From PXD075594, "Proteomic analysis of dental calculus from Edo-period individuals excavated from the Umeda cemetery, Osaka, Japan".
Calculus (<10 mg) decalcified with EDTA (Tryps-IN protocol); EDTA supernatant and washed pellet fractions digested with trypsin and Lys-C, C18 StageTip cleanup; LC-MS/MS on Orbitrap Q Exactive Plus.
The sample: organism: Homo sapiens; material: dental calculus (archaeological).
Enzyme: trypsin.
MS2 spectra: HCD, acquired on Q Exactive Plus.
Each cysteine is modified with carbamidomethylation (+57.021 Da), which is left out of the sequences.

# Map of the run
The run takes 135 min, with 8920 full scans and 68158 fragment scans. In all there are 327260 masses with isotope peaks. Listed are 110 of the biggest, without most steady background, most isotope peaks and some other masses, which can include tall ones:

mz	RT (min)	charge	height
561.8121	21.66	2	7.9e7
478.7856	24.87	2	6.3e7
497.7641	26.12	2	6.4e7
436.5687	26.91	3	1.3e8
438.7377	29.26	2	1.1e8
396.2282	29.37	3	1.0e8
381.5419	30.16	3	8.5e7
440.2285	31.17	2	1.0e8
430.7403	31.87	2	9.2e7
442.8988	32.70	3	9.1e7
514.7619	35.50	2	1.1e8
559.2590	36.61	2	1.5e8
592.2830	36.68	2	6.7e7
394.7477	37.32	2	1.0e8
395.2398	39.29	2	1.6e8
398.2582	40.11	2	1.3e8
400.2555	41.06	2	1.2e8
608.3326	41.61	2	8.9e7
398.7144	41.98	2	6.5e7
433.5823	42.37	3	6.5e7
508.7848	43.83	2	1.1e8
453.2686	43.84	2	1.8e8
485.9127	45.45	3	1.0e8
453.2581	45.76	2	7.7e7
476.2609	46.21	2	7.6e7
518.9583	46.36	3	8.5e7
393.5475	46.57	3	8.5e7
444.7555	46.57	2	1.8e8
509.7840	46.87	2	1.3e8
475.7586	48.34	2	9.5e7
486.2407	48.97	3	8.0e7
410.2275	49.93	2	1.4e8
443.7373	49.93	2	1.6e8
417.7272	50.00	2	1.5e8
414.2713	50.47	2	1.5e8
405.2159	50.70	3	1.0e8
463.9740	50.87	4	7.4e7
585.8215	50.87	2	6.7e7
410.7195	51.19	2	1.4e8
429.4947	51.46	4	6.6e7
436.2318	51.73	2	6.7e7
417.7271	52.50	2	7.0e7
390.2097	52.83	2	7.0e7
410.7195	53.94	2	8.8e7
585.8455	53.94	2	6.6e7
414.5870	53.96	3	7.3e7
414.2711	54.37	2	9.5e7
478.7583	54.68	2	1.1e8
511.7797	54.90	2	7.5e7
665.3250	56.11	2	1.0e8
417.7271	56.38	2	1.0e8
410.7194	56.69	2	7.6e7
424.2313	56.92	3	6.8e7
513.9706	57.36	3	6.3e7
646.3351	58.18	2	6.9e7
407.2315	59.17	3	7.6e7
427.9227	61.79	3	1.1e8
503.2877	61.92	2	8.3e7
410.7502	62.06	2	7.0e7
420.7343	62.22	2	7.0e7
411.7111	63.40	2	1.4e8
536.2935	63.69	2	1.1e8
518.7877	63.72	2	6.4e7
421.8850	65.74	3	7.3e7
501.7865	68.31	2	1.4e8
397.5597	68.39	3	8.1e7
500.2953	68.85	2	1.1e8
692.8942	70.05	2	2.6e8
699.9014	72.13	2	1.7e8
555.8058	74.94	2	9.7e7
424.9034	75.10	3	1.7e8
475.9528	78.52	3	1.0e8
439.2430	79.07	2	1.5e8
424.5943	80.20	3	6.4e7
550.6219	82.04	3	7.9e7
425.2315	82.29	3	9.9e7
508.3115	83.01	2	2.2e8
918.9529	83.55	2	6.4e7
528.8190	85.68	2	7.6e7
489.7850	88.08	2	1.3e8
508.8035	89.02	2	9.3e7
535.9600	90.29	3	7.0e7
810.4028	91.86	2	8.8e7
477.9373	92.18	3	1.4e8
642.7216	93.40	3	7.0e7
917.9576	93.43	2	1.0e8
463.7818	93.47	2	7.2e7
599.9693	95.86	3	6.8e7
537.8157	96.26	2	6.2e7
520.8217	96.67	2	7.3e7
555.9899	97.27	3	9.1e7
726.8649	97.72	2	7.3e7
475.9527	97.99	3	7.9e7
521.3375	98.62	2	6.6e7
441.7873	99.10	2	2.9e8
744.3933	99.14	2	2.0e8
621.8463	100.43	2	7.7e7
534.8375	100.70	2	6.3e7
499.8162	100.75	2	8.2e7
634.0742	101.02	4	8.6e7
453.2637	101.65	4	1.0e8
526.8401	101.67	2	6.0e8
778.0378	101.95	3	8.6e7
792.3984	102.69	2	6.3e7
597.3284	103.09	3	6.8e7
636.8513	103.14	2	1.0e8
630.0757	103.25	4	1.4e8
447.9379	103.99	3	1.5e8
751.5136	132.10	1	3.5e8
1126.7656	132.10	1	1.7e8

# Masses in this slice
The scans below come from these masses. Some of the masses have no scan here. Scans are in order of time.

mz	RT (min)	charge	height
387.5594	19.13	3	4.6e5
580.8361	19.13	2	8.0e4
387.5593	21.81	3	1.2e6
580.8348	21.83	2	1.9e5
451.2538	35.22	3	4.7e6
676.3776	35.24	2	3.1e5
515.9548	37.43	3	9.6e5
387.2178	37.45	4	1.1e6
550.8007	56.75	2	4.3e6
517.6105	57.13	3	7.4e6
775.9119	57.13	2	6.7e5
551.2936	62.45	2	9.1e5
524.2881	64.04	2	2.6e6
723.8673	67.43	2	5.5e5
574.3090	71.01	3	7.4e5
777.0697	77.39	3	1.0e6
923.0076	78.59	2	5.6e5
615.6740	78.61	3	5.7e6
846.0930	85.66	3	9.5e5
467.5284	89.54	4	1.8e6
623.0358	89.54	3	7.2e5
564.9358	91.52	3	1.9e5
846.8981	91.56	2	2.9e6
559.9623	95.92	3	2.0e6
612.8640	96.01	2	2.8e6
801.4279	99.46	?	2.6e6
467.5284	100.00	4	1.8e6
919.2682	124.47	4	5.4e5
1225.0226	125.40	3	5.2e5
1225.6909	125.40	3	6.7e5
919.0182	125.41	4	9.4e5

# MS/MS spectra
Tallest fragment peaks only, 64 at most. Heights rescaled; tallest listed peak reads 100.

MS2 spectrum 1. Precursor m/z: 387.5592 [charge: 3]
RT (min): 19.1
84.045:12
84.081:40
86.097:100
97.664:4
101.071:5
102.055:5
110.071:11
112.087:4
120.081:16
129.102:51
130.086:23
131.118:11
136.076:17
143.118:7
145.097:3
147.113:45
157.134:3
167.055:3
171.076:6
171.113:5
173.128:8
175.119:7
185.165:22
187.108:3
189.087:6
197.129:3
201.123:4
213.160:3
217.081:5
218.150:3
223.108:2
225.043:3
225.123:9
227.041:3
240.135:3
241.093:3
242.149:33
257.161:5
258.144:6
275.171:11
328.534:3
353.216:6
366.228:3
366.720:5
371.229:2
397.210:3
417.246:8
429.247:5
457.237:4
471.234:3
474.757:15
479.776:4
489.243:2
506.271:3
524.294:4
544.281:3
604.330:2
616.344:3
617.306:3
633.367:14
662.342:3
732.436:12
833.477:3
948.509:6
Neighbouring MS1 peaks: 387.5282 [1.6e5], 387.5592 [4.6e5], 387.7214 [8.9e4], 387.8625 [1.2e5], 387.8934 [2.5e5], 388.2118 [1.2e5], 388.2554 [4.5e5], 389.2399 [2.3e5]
Peptide candidates:
- IVDTVTRTGAK: 99%
Interpreted peaks:
147.11	y1
218.15	y2
275.17	y3
633.37	y6
732.44	y7
366.72	y7++
833.48	y8
417.25	y8++
948.51	y9
474.76	y9++
524.29	y10++
213.16	b2
129.10	y1-H2O
130.09	y1-NH3
201.12	y2-NH3
257.16	y3-H2O
258.14	y3-NH3
616.34	y6-NH3
185.17	a2
189.09	internal DT-CO
217.08	internal DT
84.08	imm(K-NH3)
86.10	imm(L/I)
112.09	imm(R-NH3)

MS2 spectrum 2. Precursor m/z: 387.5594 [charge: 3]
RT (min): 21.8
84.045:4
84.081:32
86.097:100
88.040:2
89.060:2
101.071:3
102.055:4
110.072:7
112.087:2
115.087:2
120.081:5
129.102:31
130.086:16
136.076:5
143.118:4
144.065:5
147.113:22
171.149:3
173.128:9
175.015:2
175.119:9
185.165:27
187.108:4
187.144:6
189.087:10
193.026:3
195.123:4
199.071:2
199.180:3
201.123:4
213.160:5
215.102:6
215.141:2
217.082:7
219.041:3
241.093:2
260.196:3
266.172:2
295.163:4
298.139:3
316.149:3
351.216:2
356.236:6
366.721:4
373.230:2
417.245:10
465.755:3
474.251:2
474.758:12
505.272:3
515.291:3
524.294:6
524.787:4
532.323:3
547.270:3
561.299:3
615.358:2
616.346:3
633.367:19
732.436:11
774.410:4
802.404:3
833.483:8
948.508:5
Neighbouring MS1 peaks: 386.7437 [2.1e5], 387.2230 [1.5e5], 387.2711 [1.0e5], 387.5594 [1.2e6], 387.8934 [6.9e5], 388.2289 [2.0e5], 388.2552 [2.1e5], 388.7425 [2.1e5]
Same precursor as scan 1, but 3 min later. The peaks in common include that scan's y6, y7, y7++, y8, y8++, y9, y9++ and y10++.
Peptide candidates:
- IVDTVTRTGAK: 99%
Interpreted peaks:
147.11	y1
532.32	y5
633.37	y6
732.44	y7
366.72	y7++
833.48	y8
417.25	y8++
948.51	y9
474.76	y9++
524.29	y10++
213.16	b2
129.10	y1-H2O
130.09	y1-NH3
201.12	y2-NH3
515.29	y5-NH3
615.36	y6-H2O
616.35	y6-NH3
465.76	y9-H2O++
185.17	a2
187.11	internal VD-CO
189.09	internal DT-CO
199.07	internal DT-H2O
215.10	internal VD
217.08	internal DT
298.14	internal VDT-H2O
316.15	internal VDT
84.08	imm(K-NH3)
86.10	imm(L/I)
88.04	imm(D)
112.09	imm(R-NH3)

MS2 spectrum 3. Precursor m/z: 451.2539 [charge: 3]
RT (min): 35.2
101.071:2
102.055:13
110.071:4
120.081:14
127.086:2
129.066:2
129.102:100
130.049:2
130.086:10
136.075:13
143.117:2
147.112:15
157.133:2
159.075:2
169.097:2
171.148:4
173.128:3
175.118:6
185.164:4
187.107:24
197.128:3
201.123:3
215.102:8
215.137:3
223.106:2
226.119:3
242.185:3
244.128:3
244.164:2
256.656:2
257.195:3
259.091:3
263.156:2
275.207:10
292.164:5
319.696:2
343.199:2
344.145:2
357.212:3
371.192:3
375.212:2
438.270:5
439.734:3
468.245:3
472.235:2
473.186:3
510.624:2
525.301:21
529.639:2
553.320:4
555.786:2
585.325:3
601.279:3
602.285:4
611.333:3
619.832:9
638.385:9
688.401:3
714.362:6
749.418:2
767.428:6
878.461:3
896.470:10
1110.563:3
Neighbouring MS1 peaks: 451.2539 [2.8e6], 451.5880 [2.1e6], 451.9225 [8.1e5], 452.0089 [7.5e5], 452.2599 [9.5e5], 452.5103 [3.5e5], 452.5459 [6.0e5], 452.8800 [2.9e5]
Peptide candidates:
- IKDVEELSYKK: 99%
Interpreted peaks:
147.11	y1
275.21	y2
438.27	y3
525.30	y4
263.16	y4++
638.39	y5
319.70	y5++
767.43	y6
896.47	y7
1110.56	y9
555.79	y9++
619.83	y10++
242.19	b2
357.21	b3
585.33	b5
714.36	b6
129.10	y1-H2O
130.09	y1-NH3
257.20	y2-H2O
749.42	y6-H2O
375.21	y6-H2O++
878.46	y7-H2O
439.73	y7-H2O++
343.20	internal KDV
344.15	internal DVE
473.19	internal DVEE
102.06	imm(E)
136.08	imm(Y)

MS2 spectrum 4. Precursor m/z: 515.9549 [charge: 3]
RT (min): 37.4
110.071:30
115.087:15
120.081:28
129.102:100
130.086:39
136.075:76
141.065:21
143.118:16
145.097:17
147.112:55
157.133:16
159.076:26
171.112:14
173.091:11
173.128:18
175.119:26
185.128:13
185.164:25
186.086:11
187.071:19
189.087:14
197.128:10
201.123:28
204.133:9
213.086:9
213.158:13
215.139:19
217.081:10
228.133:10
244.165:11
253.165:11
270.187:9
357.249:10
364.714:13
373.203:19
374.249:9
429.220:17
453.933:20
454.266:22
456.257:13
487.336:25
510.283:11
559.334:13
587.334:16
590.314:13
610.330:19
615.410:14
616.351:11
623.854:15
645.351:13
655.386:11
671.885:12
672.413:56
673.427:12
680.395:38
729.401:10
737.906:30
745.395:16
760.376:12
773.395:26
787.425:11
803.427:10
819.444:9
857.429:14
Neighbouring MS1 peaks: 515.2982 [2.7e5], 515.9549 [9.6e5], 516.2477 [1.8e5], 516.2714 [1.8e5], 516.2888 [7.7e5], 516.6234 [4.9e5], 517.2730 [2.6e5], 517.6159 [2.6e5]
Peptide candidates:
- ADIRPGYTGQLRAK: 99%
Interpreted peaks:
147.11	y1
374.25	y3
487.34	y4
672.41	y6
623.85	y11++
680.40	y12++
453.93	y12+++
737.91	y13++
187.07	b2
456.26	b4
610.33	b6
773.40	b7
129.10	y1-H2O
130.09	y1-NH3
201.12	y2-NH3
655.39	y6-NH3
671.89	y12-NH3++
729.40	y13-NH3++
159.08	a2
745.40	a7
510.28	parent-NH3+++
186.09	internal GQ
136.08	imm(Y)
454.27	y12+++ iso1

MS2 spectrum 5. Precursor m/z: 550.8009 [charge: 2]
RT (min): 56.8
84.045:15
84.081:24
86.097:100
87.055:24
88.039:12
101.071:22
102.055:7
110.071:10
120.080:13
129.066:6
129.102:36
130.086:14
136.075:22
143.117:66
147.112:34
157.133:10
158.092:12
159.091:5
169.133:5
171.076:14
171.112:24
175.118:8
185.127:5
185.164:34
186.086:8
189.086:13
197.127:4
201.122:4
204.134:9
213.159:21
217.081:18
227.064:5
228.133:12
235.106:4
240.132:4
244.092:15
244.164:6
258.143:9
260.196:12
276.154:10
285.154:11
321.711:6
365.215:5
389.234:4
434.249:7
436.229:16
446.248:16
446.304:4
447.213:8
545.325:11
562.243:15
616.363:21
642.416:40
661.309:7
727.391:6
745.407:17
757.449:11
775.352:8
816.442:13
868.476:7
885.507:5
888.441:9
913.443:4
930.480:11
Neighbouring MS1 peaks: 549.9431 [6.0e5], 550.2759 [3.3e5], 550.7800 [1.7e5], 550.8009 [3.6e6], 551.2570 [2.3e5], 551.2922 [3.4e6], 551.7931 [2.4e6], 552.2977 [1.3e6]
Peptide candidates:
- GLNAEAVGLEK: 99%
Interpreted peaks:
147.11	y1
276.15	y2
389.23	y3
545.33	y5
616.36	y6
745.41	y7
816.44	y8
930.48	y9
171.11	b2
285.15	b3
129.10	y1-H2O
130.09	y1-NH3
258.14	y2-H2O
727.39	y7-H2O
143.12	a2
228.13	internal AVG
84.05	imm(E-H2O)
84.08	imm(K-NH3)
86.10	imm(L/I)
87.06	imm(N)
102.06	imm(E)

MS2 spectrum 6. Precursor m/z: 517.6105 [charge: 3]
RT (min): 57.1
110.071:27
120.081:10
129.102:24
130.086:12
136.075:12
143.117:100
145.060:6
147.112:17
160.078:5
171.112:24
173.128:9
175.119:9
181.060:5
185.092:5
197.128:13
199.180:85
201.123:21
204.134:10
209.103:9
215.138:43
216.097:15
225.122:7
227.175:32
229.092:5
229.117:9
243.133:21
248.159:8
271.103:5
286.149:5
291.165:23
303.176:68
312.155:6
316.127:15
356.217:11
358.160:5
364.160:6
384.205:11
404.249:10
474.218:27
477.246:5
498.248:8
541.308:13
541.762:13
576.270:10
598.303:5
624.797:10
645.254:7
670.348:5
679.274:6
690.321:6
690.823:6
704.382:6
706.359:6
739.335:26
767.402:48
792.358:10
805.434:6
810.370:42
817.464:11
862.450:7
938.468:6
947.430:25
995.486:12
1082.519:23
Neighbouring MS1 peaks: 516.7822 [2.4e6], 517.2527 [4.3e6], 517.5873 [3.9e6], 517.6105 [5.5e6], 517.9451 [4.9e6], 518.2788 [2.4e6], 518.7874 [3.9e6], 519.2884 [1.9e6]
Peptide candidates:
- IIELSGGNPEHISGK: 99%
Interpreted peaks:
147.11	y1
204.13	y2
291.17	y3
404.25	y4
541.31	y5
670.35	y6
767.40	y7
384.21	y7++
938.47	y9
995.49	y10
498.25	y10++
1082.52	y11
541.76	y11++
598.30	y12++
227.18	b2
356.22	b3
129.10	y1-H2O
130.09	y1-NH3
199.18	a2
229.09	internal GGN
364.16	internal PEH
477.25	internal PEHI
110.07	imm(H)
Apparently also in the isolation window: GLMTTVHAYTGDQR/3 at m/z 517.25, with b2 171.11, y1 175.12, y2 303.18, y5 576.27, y6 739.34, y7 810.37, y8 947.43

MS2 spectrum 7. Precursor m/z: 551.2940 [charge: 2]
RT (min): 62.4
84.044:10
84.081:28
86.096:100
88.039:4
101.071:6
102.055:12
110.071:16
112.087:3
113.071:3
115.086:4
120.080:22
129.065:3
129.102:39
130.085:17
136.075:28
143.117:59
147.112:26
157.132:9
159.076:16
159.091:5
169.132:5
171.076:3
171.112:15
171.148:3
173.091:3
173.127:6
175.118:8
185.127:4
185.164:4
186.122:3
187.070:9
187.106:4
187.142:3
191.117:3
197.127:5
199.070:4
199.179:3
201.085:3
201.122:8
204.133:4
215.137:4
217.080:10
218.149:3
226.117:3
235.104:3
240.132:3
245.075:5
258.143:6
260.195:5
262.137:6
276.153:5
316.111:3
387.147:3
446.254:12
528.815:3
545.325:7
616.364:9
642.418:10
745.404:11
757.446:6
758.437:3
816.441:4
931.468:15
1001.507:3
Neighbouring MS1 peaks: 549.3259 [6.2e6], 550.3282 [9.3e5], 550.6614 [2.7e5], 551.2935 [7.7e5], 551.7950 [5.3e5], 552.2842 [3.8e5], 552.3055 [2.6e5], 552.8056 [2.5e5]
Compared with scan 5, this peptide measures about 0.99 Da heavier. The peaks in common include scan 5's b2, y1, y2, y5, y6, y7 and y8. Shifted by that mass: scan 5's y9 to 931.47.
Peptide candidates:
- GLN[+0.9840]AEAVGLEK: 99%
Interpreted peaks:
147.11	y1
276.15	y2
446.25	y4
545.33	y5
616.36	y6
745.40	y7
816.44	y8
931.47	y9
171.11	b2
129.10	y1-H2O
130.09	y1-NH3
143.12	a2
258.14	a3
159.08	internal N[+0.9840]A-CO
173.09	internal AE-CO
187.07	internal N[+0.9840]A
201.09	internal AE
316.11	internal N[+0.9840]AE
387.15	internal N[+0.9840]AEA
84.04	imm(E-H2O)
84.08	imm(K-NH3)
86.10	imm(L/I)
102.06	imm(E)

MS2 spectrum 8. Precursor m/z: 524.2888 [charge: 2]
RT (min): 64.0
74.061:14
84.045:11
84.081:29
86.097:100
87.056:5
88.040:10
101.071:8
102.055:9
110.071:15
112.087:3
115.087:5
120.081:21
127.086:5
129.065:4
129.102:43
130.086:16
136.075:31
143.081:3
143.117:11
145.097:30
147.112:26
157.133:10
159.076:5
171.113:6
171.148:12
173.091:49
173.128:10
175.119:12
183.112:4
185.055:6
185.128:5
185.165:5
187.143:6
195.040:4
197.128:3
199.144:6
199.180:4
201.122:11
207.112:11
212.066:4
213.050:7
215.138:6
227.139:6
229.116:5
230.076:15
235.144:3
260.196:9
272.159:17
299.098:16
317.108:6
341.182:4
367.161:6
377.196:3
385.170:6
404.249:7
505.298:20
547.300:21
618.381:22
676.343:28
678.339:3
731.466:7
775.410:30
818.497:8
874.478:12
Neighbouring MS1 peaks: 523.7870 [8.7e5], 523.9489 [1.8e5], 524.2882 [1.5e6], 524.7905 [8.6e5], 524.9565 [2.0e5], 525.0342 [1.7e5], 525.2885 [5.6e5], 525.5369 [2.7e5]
Peptide candidates:
- TAVVEGLAMR picked at isotope +1: 99%
Interpreted peaks:
175.12	y1
377.20	y3
547.30	y5
676.34	y6
775.41	y7
874.48	y8
173.09	b2
272.16	b3
74.06	a1
145.10	a2
84.05	imm(E-H2O)
86.10	imm(L/I)
102.06	imm(E)
112.09	imm(R-NH3)

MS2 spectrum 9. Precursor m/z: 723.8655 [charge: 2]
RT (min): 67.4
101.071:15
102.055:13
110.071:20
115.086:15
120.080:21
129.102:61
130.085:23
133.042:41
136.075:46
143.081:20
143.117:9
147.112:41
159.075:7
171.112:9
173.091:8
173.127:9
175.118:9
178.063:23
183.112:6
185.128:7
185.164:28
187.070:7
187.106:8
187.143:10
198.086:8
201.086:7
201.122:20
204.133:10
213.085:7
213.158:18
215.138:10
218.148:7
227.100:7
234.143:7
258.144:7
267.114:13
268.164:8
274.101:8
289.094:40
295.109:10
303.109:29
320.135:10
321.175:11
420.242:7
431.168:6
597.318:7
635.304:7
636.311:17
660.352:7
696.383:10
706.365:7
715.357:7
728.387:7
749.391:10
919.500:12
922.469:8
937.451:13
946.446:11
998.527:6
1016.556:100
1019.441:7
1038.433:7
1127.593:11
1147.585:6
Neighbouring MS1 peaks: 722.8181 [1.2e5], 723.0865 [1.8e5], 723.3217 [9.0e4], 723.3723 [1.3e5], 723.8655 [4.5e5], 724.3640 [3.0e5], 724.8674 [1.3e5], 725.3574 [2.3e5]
Peptide candidates:
- AACQPGLLSEVSSK: 99%
Interpreted peaks:
147.11	y1
234.14	y2
321.18	y3
420.24	y4
636.31	y6
919.50	y9
1016.56	y10
143.08	b2
303.11	b3
431.17	b4
129.10	y1-H2O
130.09	y1-NH3
1127.59	y11-NH3
115.09	a2
268.16	internal PGL
597.32	internal PGLLSE
101.07	imm(Q)
102.06	imm(E)
133.04	imm(C(cam))

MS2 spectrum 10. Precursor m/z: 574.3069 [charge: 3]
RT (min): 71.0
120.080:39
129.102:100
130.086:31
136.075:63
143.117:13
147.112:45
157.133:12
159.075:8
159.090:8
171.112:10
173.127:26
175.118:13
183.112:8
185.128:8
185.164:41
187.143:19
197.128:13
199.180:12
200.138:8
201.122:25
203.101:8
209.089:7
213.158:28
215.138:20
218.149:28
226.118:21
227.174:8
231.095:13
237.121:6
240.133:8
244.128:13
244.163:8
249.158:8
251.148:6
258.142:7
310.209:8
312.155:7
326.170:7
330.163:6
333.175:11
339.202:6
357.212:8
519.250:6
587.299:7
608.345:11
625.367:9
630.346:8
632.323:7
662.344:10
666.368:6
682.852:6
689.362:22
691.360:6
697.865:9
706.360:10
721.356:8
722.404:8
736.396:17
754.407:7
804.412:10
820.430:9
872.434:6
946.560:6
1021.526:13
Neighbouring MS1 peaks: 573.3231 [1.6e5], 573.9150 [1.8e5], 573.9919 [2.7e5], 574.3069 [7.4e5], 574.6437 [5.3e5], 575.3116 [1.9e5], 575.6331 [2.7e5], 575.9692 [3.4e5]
Peptide candidates:
- N[+0.9840]KITEIN[+0.9840]GLGAFKDAK: 99%
Interpreted peaks:
147.11	y1
218.15	y2
333.18	y3
736.40	y7
1021.53	y10
632.32	y12++
682.85	y13++
244.13	b2
357.21	b3
587.30	b5
872.43	b8
129.10	y1-H2O
130.09	y1-NH3
200.14	y2-H2O
201.12	y2-NH3
662.34	y6-NH3
226.12	b2-H2O
339.20	b3-H2O
120.08	imm(F)

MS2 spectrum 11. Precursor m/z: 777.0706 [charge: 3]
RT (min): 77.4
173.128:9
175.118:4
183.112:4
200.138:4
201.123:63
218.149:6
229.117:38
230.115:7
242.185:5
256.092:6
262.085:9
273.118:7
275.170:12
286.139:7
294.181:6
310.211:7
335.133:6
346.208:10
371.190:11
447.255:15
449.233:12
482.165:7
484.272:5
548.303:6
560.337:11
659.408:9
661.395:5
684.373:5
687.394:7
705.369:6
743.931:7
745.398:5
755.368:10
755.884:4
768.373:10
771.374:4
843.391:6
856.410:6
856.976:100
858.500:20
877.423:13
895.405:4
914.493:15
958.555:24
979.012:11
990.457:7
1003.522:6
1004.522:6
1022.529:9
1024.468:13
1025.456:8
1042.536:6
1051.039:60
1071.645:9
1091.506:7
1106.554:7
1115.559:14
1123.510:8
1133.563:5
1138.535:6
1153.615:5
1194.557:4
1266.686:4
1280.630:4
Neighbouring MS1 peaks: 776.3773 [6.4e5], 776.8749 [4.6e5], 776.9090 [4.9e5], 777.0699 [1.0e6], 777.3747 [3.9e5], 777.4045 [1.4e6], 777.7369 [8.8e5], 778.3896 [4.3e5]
Peptide candidates:
- VEGSEDPEITRGSDVVVITAGAK: 99%
Interpreted peaks:
218.15	y2
275.17	y3
346.21	y4
447.26	y5
560.34	y6
659.41	y7
687.39	y14++
743.93	y15++
856.98	y17++
914.49	y18++
979.01	y19++
1022.53	y20++
1051.04	y21++
1115.56	y22++
229.12	b2
286.14	b3
200.14	y2-H2O
1106.55	y22-H2O++
201.12	a2
230.12	internal TAG

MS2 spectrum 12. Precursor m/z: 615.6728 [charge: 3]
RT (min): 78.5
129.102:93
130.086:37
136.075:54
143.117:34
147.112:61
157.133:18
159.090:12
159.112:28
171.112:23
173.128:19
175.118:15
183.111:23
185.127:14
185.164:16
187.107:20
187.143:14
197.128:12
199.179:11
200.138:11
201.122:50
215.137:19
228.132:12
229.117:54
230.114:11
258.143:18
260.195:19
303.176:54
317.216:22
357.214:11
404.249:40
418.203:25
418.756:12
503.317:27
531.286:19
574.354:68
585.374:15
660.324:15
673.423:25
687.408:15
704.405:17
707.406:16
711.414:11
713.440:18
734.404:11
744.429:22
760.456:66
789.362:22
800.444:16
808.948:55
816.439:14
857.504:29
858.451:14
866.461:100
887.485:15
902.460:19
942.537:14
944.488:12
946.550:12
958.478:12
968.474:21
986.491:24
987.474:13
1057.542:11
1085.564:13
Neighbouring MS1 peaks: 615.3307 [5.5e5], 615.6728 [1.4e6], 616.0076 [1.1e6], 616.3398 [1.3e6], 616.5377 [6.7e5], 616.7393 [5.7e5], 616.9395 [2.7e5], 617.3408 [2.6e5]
Peptide candidates:
- IDENARVTSVSVAVSGLK: 99%
Interpreted peaks:
147.11	y1
260.20	y2
317.22	y3
159.11	y3++
404.25	y4
503.32	y5
574.35	y6
673.42	y7
760.46	y8
946.55	y10
687.41	y14++
744.43	y15++
808.95	y16++
866.46	y17++
229.12	b2
986.49	b9
1085.56	b10
129.10	y1-H2O
130.09	y1-NH3
800.44	y16-NH3++
968.47	b9-H2O
201.12	a2
143.12	internal VA-CO
171.11	internal VA
187.11	internal SV
258.14	internal SVA
357.21	internal VSVA

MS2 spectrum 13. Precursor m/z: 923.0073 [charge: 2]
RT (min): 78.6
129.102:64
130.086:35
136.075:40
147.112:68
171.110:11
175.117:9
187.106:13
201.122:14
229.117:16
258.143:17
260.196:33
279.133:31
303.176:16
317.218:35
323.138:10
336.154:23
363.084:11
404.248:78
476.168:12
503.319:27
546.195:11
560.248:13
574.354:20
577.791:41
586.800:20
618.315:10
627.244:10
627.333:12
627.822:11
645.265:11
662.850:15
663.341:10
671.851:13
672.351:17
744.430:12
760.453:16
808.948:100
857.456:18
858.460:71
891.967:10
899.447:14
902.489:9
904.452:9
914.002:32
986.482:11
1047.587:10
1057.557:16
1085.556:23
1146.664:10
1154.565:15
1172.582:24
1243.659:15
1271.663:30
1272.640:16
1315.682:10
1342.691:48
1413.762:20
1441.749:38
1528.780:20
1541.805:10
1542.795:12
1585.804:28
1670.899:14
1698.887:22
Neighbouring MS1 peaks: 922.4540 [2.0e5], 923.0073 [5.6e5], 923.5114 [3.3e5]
Same neutral mass as scan 12, in a different charge state and at about the same time. Shared peaks include scan 12's y2, y3, y4, y5, y6, y8, y15++ and y16++.
Peptide candidates:
- IDENARVTSVSVAVSGLK: 99%
Interpreted peaks:
147.11	y1
260.20	y2
317.22	y3
404.25	y4
503.32	y5
574.35	y6
760.45	y8
1047.59	y11
1146.66	y12
744.43	y15++
808.95	y16++
229.12	b2
899.45	b8
986.48	b9
1085.56	b10
1172.58	b11
586.80	b11++
1271.66	b12
1342.69	b13
671.85	b13++
1441.75	b14
1528.78	b15
1585.80	b16
1698.89	b17
129.10	y1-H2O
130.09	y1-NH3
857.46	y17-H2O++
1154.57	b11-H2O
577.79	b11-H2O++
627.33	b12-H2O++
627.82	b12-NH3++
662.85	b13-H2O++
663.34	b13-NH3++
201.12	a2
1057.56	a10
1243.66	a12
1413.76	a14
1670.90	a17
914.00	parent-H2O++
171.11	internal VA
187.11	internal SV
258.14	internal SVA
672.35	b13++ iso1

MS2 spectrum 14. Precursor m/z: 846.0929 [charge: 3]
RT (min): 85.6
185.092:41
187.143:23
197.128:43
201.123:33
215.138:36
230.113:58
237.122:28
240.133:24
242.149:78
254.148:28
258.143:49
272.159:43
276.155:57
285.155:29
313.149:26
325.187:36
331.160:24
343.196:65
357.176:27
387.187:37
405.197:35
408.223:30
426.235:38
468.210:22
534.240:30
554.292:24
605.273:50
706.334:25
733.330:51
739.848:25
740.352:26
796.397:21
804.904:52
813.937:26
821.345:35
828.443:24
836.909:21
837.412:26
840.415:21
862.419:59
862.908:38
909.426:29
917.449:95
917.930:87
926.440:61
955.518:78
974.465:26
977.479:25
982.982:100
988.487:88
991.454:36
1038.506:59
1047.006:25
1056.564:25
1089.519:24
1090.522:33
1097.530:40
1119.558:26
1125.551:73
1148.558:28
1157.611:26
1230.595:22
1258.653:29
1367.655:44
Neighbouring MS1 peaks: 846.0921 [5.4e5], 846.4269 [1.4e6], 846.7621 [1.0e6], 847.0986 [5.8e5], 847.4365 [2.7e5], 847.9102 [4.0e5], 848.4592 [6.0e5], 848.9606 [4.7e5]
Peptide candidates:
- AGLTTQLQDLQNQHAALQAEEEK: 99%
Interpreted peaks:
276.16	y2
405.20	y3
534.24	y4
605.27	y5
733.33	y6
917.45	y8
988.49	y9
1125.55	y10
1367.66	y12
804.90	y14++
862.42	y15++
926.44	y16++
982.98	y17++
1047.01	y18++
1097.53	y19++
242.15	b3
343.20	b4
258.14	y2-H2O
387.19	y3-H2O
739.85	y13-NH3++
796.40	y14-NH3++
917.93	y16-NH3++
974.47	y17-NH3++
1038.51	y18-NH3++
325.19	b4-H2O
426.24	b5-H2O
554.29	b6-H2O
836.91	b16-H2O++
837.41	b16-NH3++
840.42	parent-NH3+++
187.14	internal LT-CO
197.13	internal LT-H2O
215.14	internal LT
230.11	internal TQ
313.15	internal TTQ-H2O
331.16	internal TTQ
357.18	internal LQD
740.35	y13-NH3++ iso1
Apparently also in the isolation window: SAIYTTTPEQLEIAR/2 at m/z 846.95, with b3 272.16, y8 955.52, y9 1056.56, y10 1157.61, y11 1258.65

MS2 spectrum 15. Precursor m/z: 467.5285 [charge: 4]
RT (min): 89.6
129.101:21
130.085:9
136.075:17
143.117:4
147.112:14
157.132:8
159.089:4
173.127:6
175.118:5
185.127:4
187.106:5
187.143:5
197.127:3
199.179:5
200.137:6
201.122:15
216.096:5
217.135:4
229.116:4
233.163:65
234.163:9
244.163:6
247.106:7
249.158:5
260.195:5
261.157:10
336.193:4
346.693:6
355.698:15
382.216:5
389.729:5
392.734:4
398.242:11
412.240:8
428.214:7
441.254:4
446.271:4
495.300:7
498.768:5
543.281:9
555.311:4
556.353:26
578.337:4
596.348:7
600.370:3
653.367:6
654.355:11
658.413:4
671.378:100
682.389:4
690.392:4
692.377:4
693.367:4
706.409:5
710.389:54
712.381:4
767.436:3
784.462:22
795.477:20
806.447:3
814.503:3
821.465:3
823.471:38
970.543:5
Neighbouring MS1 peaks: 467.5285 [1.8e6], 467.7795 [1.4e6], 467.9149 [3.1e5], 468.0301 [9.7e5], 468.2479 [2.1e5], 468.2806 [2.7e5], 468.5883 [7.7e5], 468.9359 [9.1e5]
Peptide candidates:
- FIPRQITNLIDGVRPK: 90%
Interpreted peaks:
147.11	y1
244.16	y2
556.35	y5
671.38	y6
336.19	y6++
784.46	y7
392.73	y7++
261.16	b2
970.54	b8
129.10	y1-H2O
130.09	y1-NH3
653.37	y6-H2O
654.36	y6-NH3
767.44	y7-NH3
233.16	a2
201.12	internal ID-CO
216.10	internal TN
229.12	internal ID
382.22	internal PRQ
495.30	internal IPRQ
596.35	internal PRQIT
710.39	internal PRQITN

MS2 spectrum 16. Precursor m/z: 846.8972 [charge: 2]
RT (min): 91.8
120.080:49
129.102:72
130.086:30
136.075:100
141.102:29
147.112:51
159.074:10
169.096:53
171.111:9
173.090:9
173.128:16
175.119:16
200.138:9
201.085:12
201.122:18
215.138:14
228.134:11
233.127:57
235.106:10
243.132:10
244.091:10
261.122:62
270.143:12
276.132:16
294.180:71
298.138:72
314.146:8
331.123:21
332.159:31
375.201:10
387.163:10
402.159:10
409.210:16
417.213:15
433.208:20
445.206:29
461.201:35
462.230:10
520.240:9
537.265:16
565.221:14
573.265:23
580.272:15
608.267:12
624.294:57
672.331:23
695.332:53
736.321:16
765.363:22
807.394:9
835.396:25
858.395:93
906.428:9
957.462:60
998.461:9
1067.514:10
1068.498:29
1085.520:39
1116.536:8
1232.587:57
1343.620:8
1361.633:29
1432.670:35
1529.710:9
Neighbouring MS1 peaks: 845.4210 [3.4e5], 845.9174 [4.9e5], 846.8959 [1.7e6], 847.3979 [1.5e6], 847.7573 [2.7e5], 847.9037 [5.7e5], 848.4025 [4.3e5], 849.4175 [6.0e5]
Peptide candidates:
- YPAEFQVYASQDFK: 99%
Interpreted peaks:
147.11	y1
294.18	y2
409.21	y3
537.27	y4
624.29	y5
695.33	y6
858.40	y7
957.46	y8
1085.52	y9
1232.59	y10
1361.63	y11
1432.67	y12
1529.71	y13
765.36	y13++
261.12	b2
332.16	b3
461.20	b4
608.27	b5
736.32	b6
835.40	b7
998.46	b8
129.10	y1-H2O
130.09	y1-NH3
520.24	y4-NH3
1067.51	y9-H2O
1068.50	y9-NH3
1343.62	y11-H2O
314.15	b3-H2O
233.13	a2
433.21	a4
580.27	a5
807.39	a7
141.10	internal PA-CO
159.07	internal AS
169.10	internal PA
173.09	internal AE-CO
200.14	internal QV-CO
201.09	internal AE
228.13	internal QV
235.11	internal YA
244.09	internal QD
276.13	internal FQ
298.14	internal PAE
331.12	internal SQD
375.20	internal FQV
402.16	internal ASQD
445.21	internal PAEF
462.23	internal QVYA
573.27	internal PAEFQ
672.33	internal PAEFQV
120.08	imm(F)
136.08	imm(Y)

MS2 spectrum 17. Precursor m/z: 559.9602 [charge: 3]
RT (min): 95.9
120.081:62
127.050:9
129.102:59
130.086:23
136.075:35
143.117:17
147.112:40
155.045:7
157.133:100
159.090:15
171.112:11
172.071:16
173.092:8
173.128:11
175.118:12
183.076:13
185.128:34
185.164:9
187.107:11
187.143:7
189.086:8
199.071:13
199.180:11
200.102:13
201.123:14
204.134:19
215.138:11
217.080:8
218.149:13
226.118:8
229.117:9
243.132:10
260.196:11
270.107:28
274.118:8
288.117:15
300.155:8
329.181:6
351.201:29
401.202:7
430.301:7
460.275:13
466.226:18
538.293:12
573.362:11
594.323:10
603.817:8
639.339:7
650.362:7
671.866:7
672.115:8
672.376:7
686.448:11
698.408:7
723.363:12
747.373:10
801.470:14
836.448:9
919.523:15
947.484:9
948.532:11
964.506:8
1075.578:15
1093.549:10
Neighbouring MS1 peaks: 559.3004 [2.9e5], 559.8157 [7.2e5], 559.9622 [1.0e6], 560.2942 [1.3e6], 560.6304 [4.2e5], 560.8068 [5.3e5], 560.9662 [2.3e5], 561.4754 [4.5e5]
Peptide candidates:
- ALDTALEQIEKDFGK: 99%
Interpreted peaks:
147.11	y1
204.13	y2
351.20	y3
466.23	y4
594.32	y5
723.36	y6
836.45	y7
964.51	y8
1093.55	y9
603.82	y10++
639.34	y11++
747.37	y13++
185.13	b2
300.16	b3
401.20	b4
129.10	y1-H2O
130.09	y1-NH3
187.11	y2-NH3
947.48	y8-NH3
157.13	a2
173.09	internal TA
189.09	internal DT-CO
199.07	internal DT-H2O
201.12	internal LD-CO
215.14	internal LE-CO
217.08	internal DT
229.12	internal LD
243.13	internal LE
270.11	internal DTA-H2O
288.12	internal DTA
120.08	imm(F)

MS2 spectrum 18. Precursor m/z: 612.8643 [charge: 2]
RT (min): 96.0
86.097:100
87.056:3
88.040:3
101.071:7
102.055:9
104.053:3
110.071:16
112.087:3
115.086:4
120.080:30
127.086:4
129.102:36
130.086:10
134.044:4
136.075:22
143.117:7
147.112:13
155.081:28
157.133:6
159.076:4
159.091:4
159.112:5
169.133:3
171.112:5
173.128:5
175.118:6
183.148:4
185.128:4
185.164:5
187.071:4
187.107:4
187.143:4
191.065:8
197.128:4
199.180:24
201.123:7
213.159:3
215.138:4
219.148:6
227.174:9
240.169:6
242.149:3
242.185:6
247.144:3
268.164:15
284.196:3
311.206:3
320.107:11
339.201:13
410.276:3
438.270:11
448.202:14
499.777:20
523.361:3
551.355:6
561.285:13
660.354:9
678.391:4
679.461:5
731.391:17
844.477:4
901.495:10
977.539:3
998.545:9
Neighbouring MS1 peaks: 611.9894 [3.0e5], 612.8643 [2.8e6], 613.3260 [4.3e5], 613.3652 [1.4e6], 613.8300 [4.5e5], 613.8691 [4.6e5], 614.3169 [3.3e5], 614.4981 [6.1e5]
Peptide candidates:
- ILPGIAVLKEGN[+0.9840]: 99%
Interpreted peaks:
134.04	y1
191.07	y2
320.11	y3
448.20	y4
561.29	y5
660.35	y6
731.39	y7
844.48	y8
901.50	y9
998.55	y10
499.78	y10++
227.17	b2
199.18	a2
127.09	internal PG-CO
143.12	internal GI-CO
155.08	internal PG
157.13	internal IA-CO
159.08	internal EG-CO
171.11	internal GI
185.13	internal IA
185.16	internal VL-CO
187.07	internal EG
213.16	internal VL
242.15	internal GIA
242.19	internal LK
268.16	internal LPG
284.20	internal IAV
339.20	internal PGIA
438.27	internal PGIAV
551.36	internal PGIAVL
86.10	imm(L/I)
102.06	imm(E)

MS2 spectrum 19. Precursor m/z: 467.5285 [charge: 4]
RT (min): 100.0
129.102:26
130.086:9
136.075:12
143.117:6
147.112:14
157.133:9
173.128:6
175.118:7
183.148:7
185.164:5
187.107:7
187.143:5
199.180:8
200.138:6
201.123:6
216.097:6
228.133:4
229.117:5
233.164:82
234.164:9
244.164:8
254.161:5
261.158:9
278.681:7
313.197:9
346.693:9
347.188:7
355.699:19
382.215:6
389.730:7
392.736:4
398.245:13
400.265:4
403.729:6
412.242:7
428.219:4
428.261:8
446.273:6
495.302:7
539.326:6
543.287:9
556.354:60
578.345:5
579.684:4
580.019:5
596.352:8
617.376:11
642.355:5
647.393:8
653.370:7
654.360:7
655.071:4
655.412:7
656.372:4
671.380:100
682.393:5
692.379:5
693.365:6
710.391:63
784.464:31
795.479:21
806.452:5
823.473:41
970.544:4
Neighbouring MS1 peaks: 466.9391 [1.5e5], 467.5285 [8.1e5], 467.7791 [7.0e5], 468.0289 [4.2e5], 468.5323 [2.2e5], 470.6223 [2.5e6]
Same precursor as scan 15, but 10 min later. The peaks in common include that scan's b2, b8, y1, y2, y5, y6, y7 and y7++.
Peptide candidates:
- FIPRQITNLIDGVRPK: 99%
Interpreted peaks:
147.11	y1
244.16	y2
400.27	y3
556.35	y5
278.68	y5++
671.38	y6
784.46	y7
392.74	y7++
261.16	b2
970.54	b8
656.37	b11++
129.10	y1-H2O
130.09	y1-NH3
539.33	y5-NH3
653.37	y6-H2O
654.36	y6-NH3
233.16	a2
200.14	internal NL-CO
201.12	internal ID-CO
216.10	internal TN
228.13	internal NL
229.12	internal ID
254.16	internal PR
313.20	internal GVR
382.22	internal PRQ
495.30	internal IPRQ
596.35	internal PRQIT
710.39	internal PRQITN

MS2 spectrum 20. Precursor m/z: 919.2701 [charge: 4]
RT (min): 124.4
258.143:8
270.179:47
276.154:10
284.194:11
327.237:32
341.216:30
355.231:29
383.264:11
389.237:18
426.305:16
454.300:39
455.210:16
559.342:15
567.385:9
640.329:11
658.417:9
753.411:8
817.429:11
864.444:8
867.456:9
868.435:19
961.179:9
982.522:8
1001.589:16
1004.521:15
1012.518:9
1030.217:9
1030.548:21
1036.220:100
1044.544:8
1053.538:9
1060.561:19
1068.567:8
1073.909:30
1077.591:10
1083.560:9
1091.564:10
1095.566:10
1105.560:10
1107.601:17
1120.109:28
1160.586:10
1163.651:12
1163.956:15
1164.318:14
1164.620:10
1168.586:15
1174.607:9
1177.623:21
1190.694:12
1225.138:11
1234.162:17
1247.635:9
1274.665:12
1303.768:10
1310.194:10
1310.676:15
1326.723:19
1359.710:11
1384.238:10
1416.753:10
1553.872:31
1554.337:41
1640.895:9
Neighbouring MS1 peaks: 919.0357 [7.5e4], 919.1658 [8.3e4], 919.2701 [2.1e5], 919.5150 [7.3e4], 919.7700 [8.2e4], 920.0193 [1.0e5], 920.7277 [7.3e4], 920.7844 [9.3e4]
Peptide candidates:
- AIGLVIPELN[+0.9840]GKLDGSAQRVPTPTGSVTELVAVLEK picked at isotope +1: 70%
- AIGLVIPELNGKLDGSAQRVPTPTGSVTELVAVLEK picked at isotope +2: 20%
The extra dalton could be deamidation or an isotope peak.
Interpreted peaks (top candidate):
276.15	y2
389.24	y3
559.34	y5
658.42	y6
1001.59	y9
1640.90	y16
1120.11	y22++
1177.62	y23++
1234.16	y24++
1326.72	y26++
1384.24	y27++
1036.22	y30+++
1073.91	y31+++
1163.65	y34+++
355.23	b4
454.30	b5
567.39	b6
258.14	y2-H2O
1107.60	b22-NH3++
327.24	a4
426.31	a5
270.18	internal GLV
284.19	internal IGL
383.26	internal IGLV
455.21	internal PELN[+0.9840]
640.33	internal PELN[+0.9840]GK

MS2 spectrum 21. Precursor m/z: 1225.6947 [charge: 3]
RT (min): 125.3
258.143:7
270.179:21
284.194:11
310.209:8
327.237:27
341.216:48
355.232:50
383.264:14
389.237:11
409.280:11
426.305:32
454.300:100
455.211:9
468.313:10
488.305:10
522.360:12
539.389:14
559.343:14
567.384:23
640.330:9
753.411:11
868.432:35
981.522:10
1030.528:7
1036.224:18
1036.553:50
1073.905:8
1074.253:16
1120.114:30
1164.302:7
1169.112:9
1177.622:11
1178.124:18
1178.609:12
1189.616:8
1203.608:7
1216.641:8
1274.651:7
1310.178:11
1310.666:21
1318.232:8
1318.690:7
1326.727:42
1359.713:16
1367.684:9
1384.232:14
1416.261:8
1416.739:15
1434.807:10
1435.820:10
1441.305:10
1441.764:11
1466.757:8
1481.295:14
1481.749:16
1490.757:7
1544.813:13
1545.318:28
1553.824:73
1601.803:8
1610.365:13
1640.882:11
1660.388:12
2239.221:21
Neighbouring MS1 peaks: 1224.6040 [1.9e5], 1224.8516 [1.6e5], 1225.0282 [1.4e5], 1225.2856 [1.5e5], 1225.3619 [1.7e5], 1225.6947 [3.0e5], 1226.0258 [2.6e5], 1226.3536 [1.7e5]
Peptide candidates:
- AIGLVIPELN[+0.9840]GKLDGSAQRVPTPTGSVTELVAVLEK picked at isotope +2: 90%
Interpreted peaks:
389.24	y3
488.31	y4
559.34	y5
1640.88	y16
2239.22	y22
1120.11	y22++
1177.62	y23++
1326.73	y26++
1384.23	y27++
1553.82	y30++
1610.37	y31++
355.23	b4
454.30	b5
567.38	b6
1434.81	b14
258.14	y2-H2O
1169.11	y23-NH3++
1544.81	y30-H2O++
1545.32	y30-NH3++
327.24	a4
426.31	a5
539.39	a6
270.18	internal GLV
284.19	internal IGL
310.21	internal VIP
383.26	internal IGLV
455.21	internal PELN[+0.9840]
640.33	internal PELN[+0.9840]GK
1178.12	y23++ iso1
1435.82	b14 iso1

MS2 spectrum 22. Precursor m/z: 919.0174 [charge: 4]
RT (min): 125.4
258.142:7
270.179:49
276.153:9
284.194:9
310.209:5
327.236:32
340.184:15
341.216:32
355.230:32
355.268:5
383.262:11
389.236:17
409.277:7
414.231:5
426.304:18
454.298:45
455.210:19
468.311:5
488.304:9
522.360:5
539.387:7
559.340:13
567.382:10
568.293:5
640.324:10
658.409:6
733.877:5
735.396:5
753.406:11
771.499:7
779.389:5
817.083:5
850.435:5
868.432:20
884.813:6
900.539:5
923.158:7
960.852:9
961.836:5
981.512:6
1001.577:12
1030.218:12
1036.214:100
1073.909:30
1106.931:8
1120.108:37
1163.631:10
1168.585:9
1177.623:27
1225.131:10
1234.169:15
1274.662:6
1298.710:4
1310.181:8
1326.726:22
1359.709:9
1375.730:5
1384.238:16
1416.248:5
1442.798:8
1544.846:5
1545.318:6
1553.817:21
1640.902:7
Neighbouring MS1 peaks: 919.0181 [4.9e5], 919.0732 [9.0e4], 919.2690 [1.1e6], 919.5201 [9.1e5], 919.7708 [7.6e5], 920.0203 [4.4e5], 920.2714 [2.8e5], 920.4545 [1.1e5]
Peptide candidates:
- AIGLVIPELN[+0.9840]GKLDGSAQRVPTPTGSVTELVAVLEK: 95%
Interpreted peaks:
276.15	y2
389.24	y3
488.30	y4
559.34	y5
658.41	y6
771.50	y7
900.54	y8
1001.58	y9
1442.80	y14
1640.90	y16
1120.11	y22++
1177.62	y23++
1234.17	y24++
1326.73	y26++
884.81	y26+++
1384.24	y27++
923.16	y27+++
960.85	y28+++
1553.82	y30++
1036.21	y30+++
1073.91	y31+++
1106.93	y32+++
1163.63	y34+++
355.23	b4
454.30	b5
567.38	b6
258.14	y2-H2O
1375.73	y27-NH3++
1545.32	y30-NH3++
327.24	a4
426.30	a5
539.39	a6
270.18	internal GLV
284.19	internal IGL
310.21	internal VIP
340.18	internal IPE
383.26	internal IGLV
414.23	internal LN[+0.9840]GK
455.21	internal PELN[+0.9840]
640.32	internal PELN[+0.9840]GK

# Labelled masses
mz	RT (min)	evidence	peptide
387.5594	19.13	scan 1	IVDTVTRTGAK
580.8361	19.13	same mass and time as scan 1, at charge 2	IVDTVTRTGAK
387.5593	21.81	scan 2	IVDTVTRTGAK
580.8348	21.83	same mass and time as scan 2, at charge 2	IVDTVTRTGAK
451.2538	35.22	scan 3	IKDVEELSYKK
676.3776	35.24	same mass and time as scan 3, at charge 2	IKDVEELSYKK
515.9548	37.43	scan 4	ADIRPGYTGQLRAK
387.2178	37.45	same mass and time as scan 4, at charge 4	ADIRPGYTGQLRAK
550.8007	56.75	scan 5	GLNAEAVGLEK
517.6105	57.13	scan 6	IIELSGGNPEHISGK
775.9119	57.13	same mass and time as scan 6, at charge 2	IIELSGGNPEHISGK
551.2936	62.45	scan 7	GLN[+0.9840]AEAVGLEK
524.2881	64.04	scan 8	TAVVEGLAMR picked at isotope +1
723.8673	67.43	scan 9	AACQPGLLSEVSSK
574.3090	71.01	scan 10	N[+0.9840]KITEIN[+0.9840]GLGAFKDAK
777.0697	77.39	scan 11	VEGSEDPEITRGSDVVVITAGAK
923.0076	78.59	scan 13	IDENARVTSVSVAVSGLK
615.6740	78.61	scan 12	IDENARVTSVSVAVSGLK
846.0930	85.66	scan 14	AGLTTQLQDLQNQHAALQAEEEK
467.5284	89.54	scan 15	FIPRQITNLIDGVRPK
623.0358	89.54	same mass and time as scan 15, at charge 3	FIPRQITNLIDGVRPK
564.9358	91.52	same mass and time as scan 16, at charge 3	YPAEFQVYASQDFK
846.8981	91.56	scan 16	YPAEFQVYASQDFK
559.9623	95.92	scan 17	ALDTALEQIEKDFGK
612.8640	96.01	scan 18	ILPGIAVLKEGN[+0.9840]
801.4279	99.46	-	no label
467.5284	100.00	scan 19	FIPRQITNLIDGVRPK
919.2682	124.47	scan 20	AIGLVIPELN[+0.9840]GKLDGSAQRVPTPTGSVTELVAVLEK picked at isotope +1 (uncertain)
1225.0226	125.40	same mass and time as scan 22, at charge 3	AIGLVIPELN[+0.9840]GKLDGSAQRVPTPTGSVTELVAVLEK
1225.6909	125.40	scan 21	AIGLVIPELN[+0.9840]GKLDGSAQRVPTPTGSVTELVAVLEK picked at isotope +2
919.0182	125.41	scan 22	AIGLVIPELN[+0.9840]GKLDGSAQRVPTPTGSVTELVAVLEK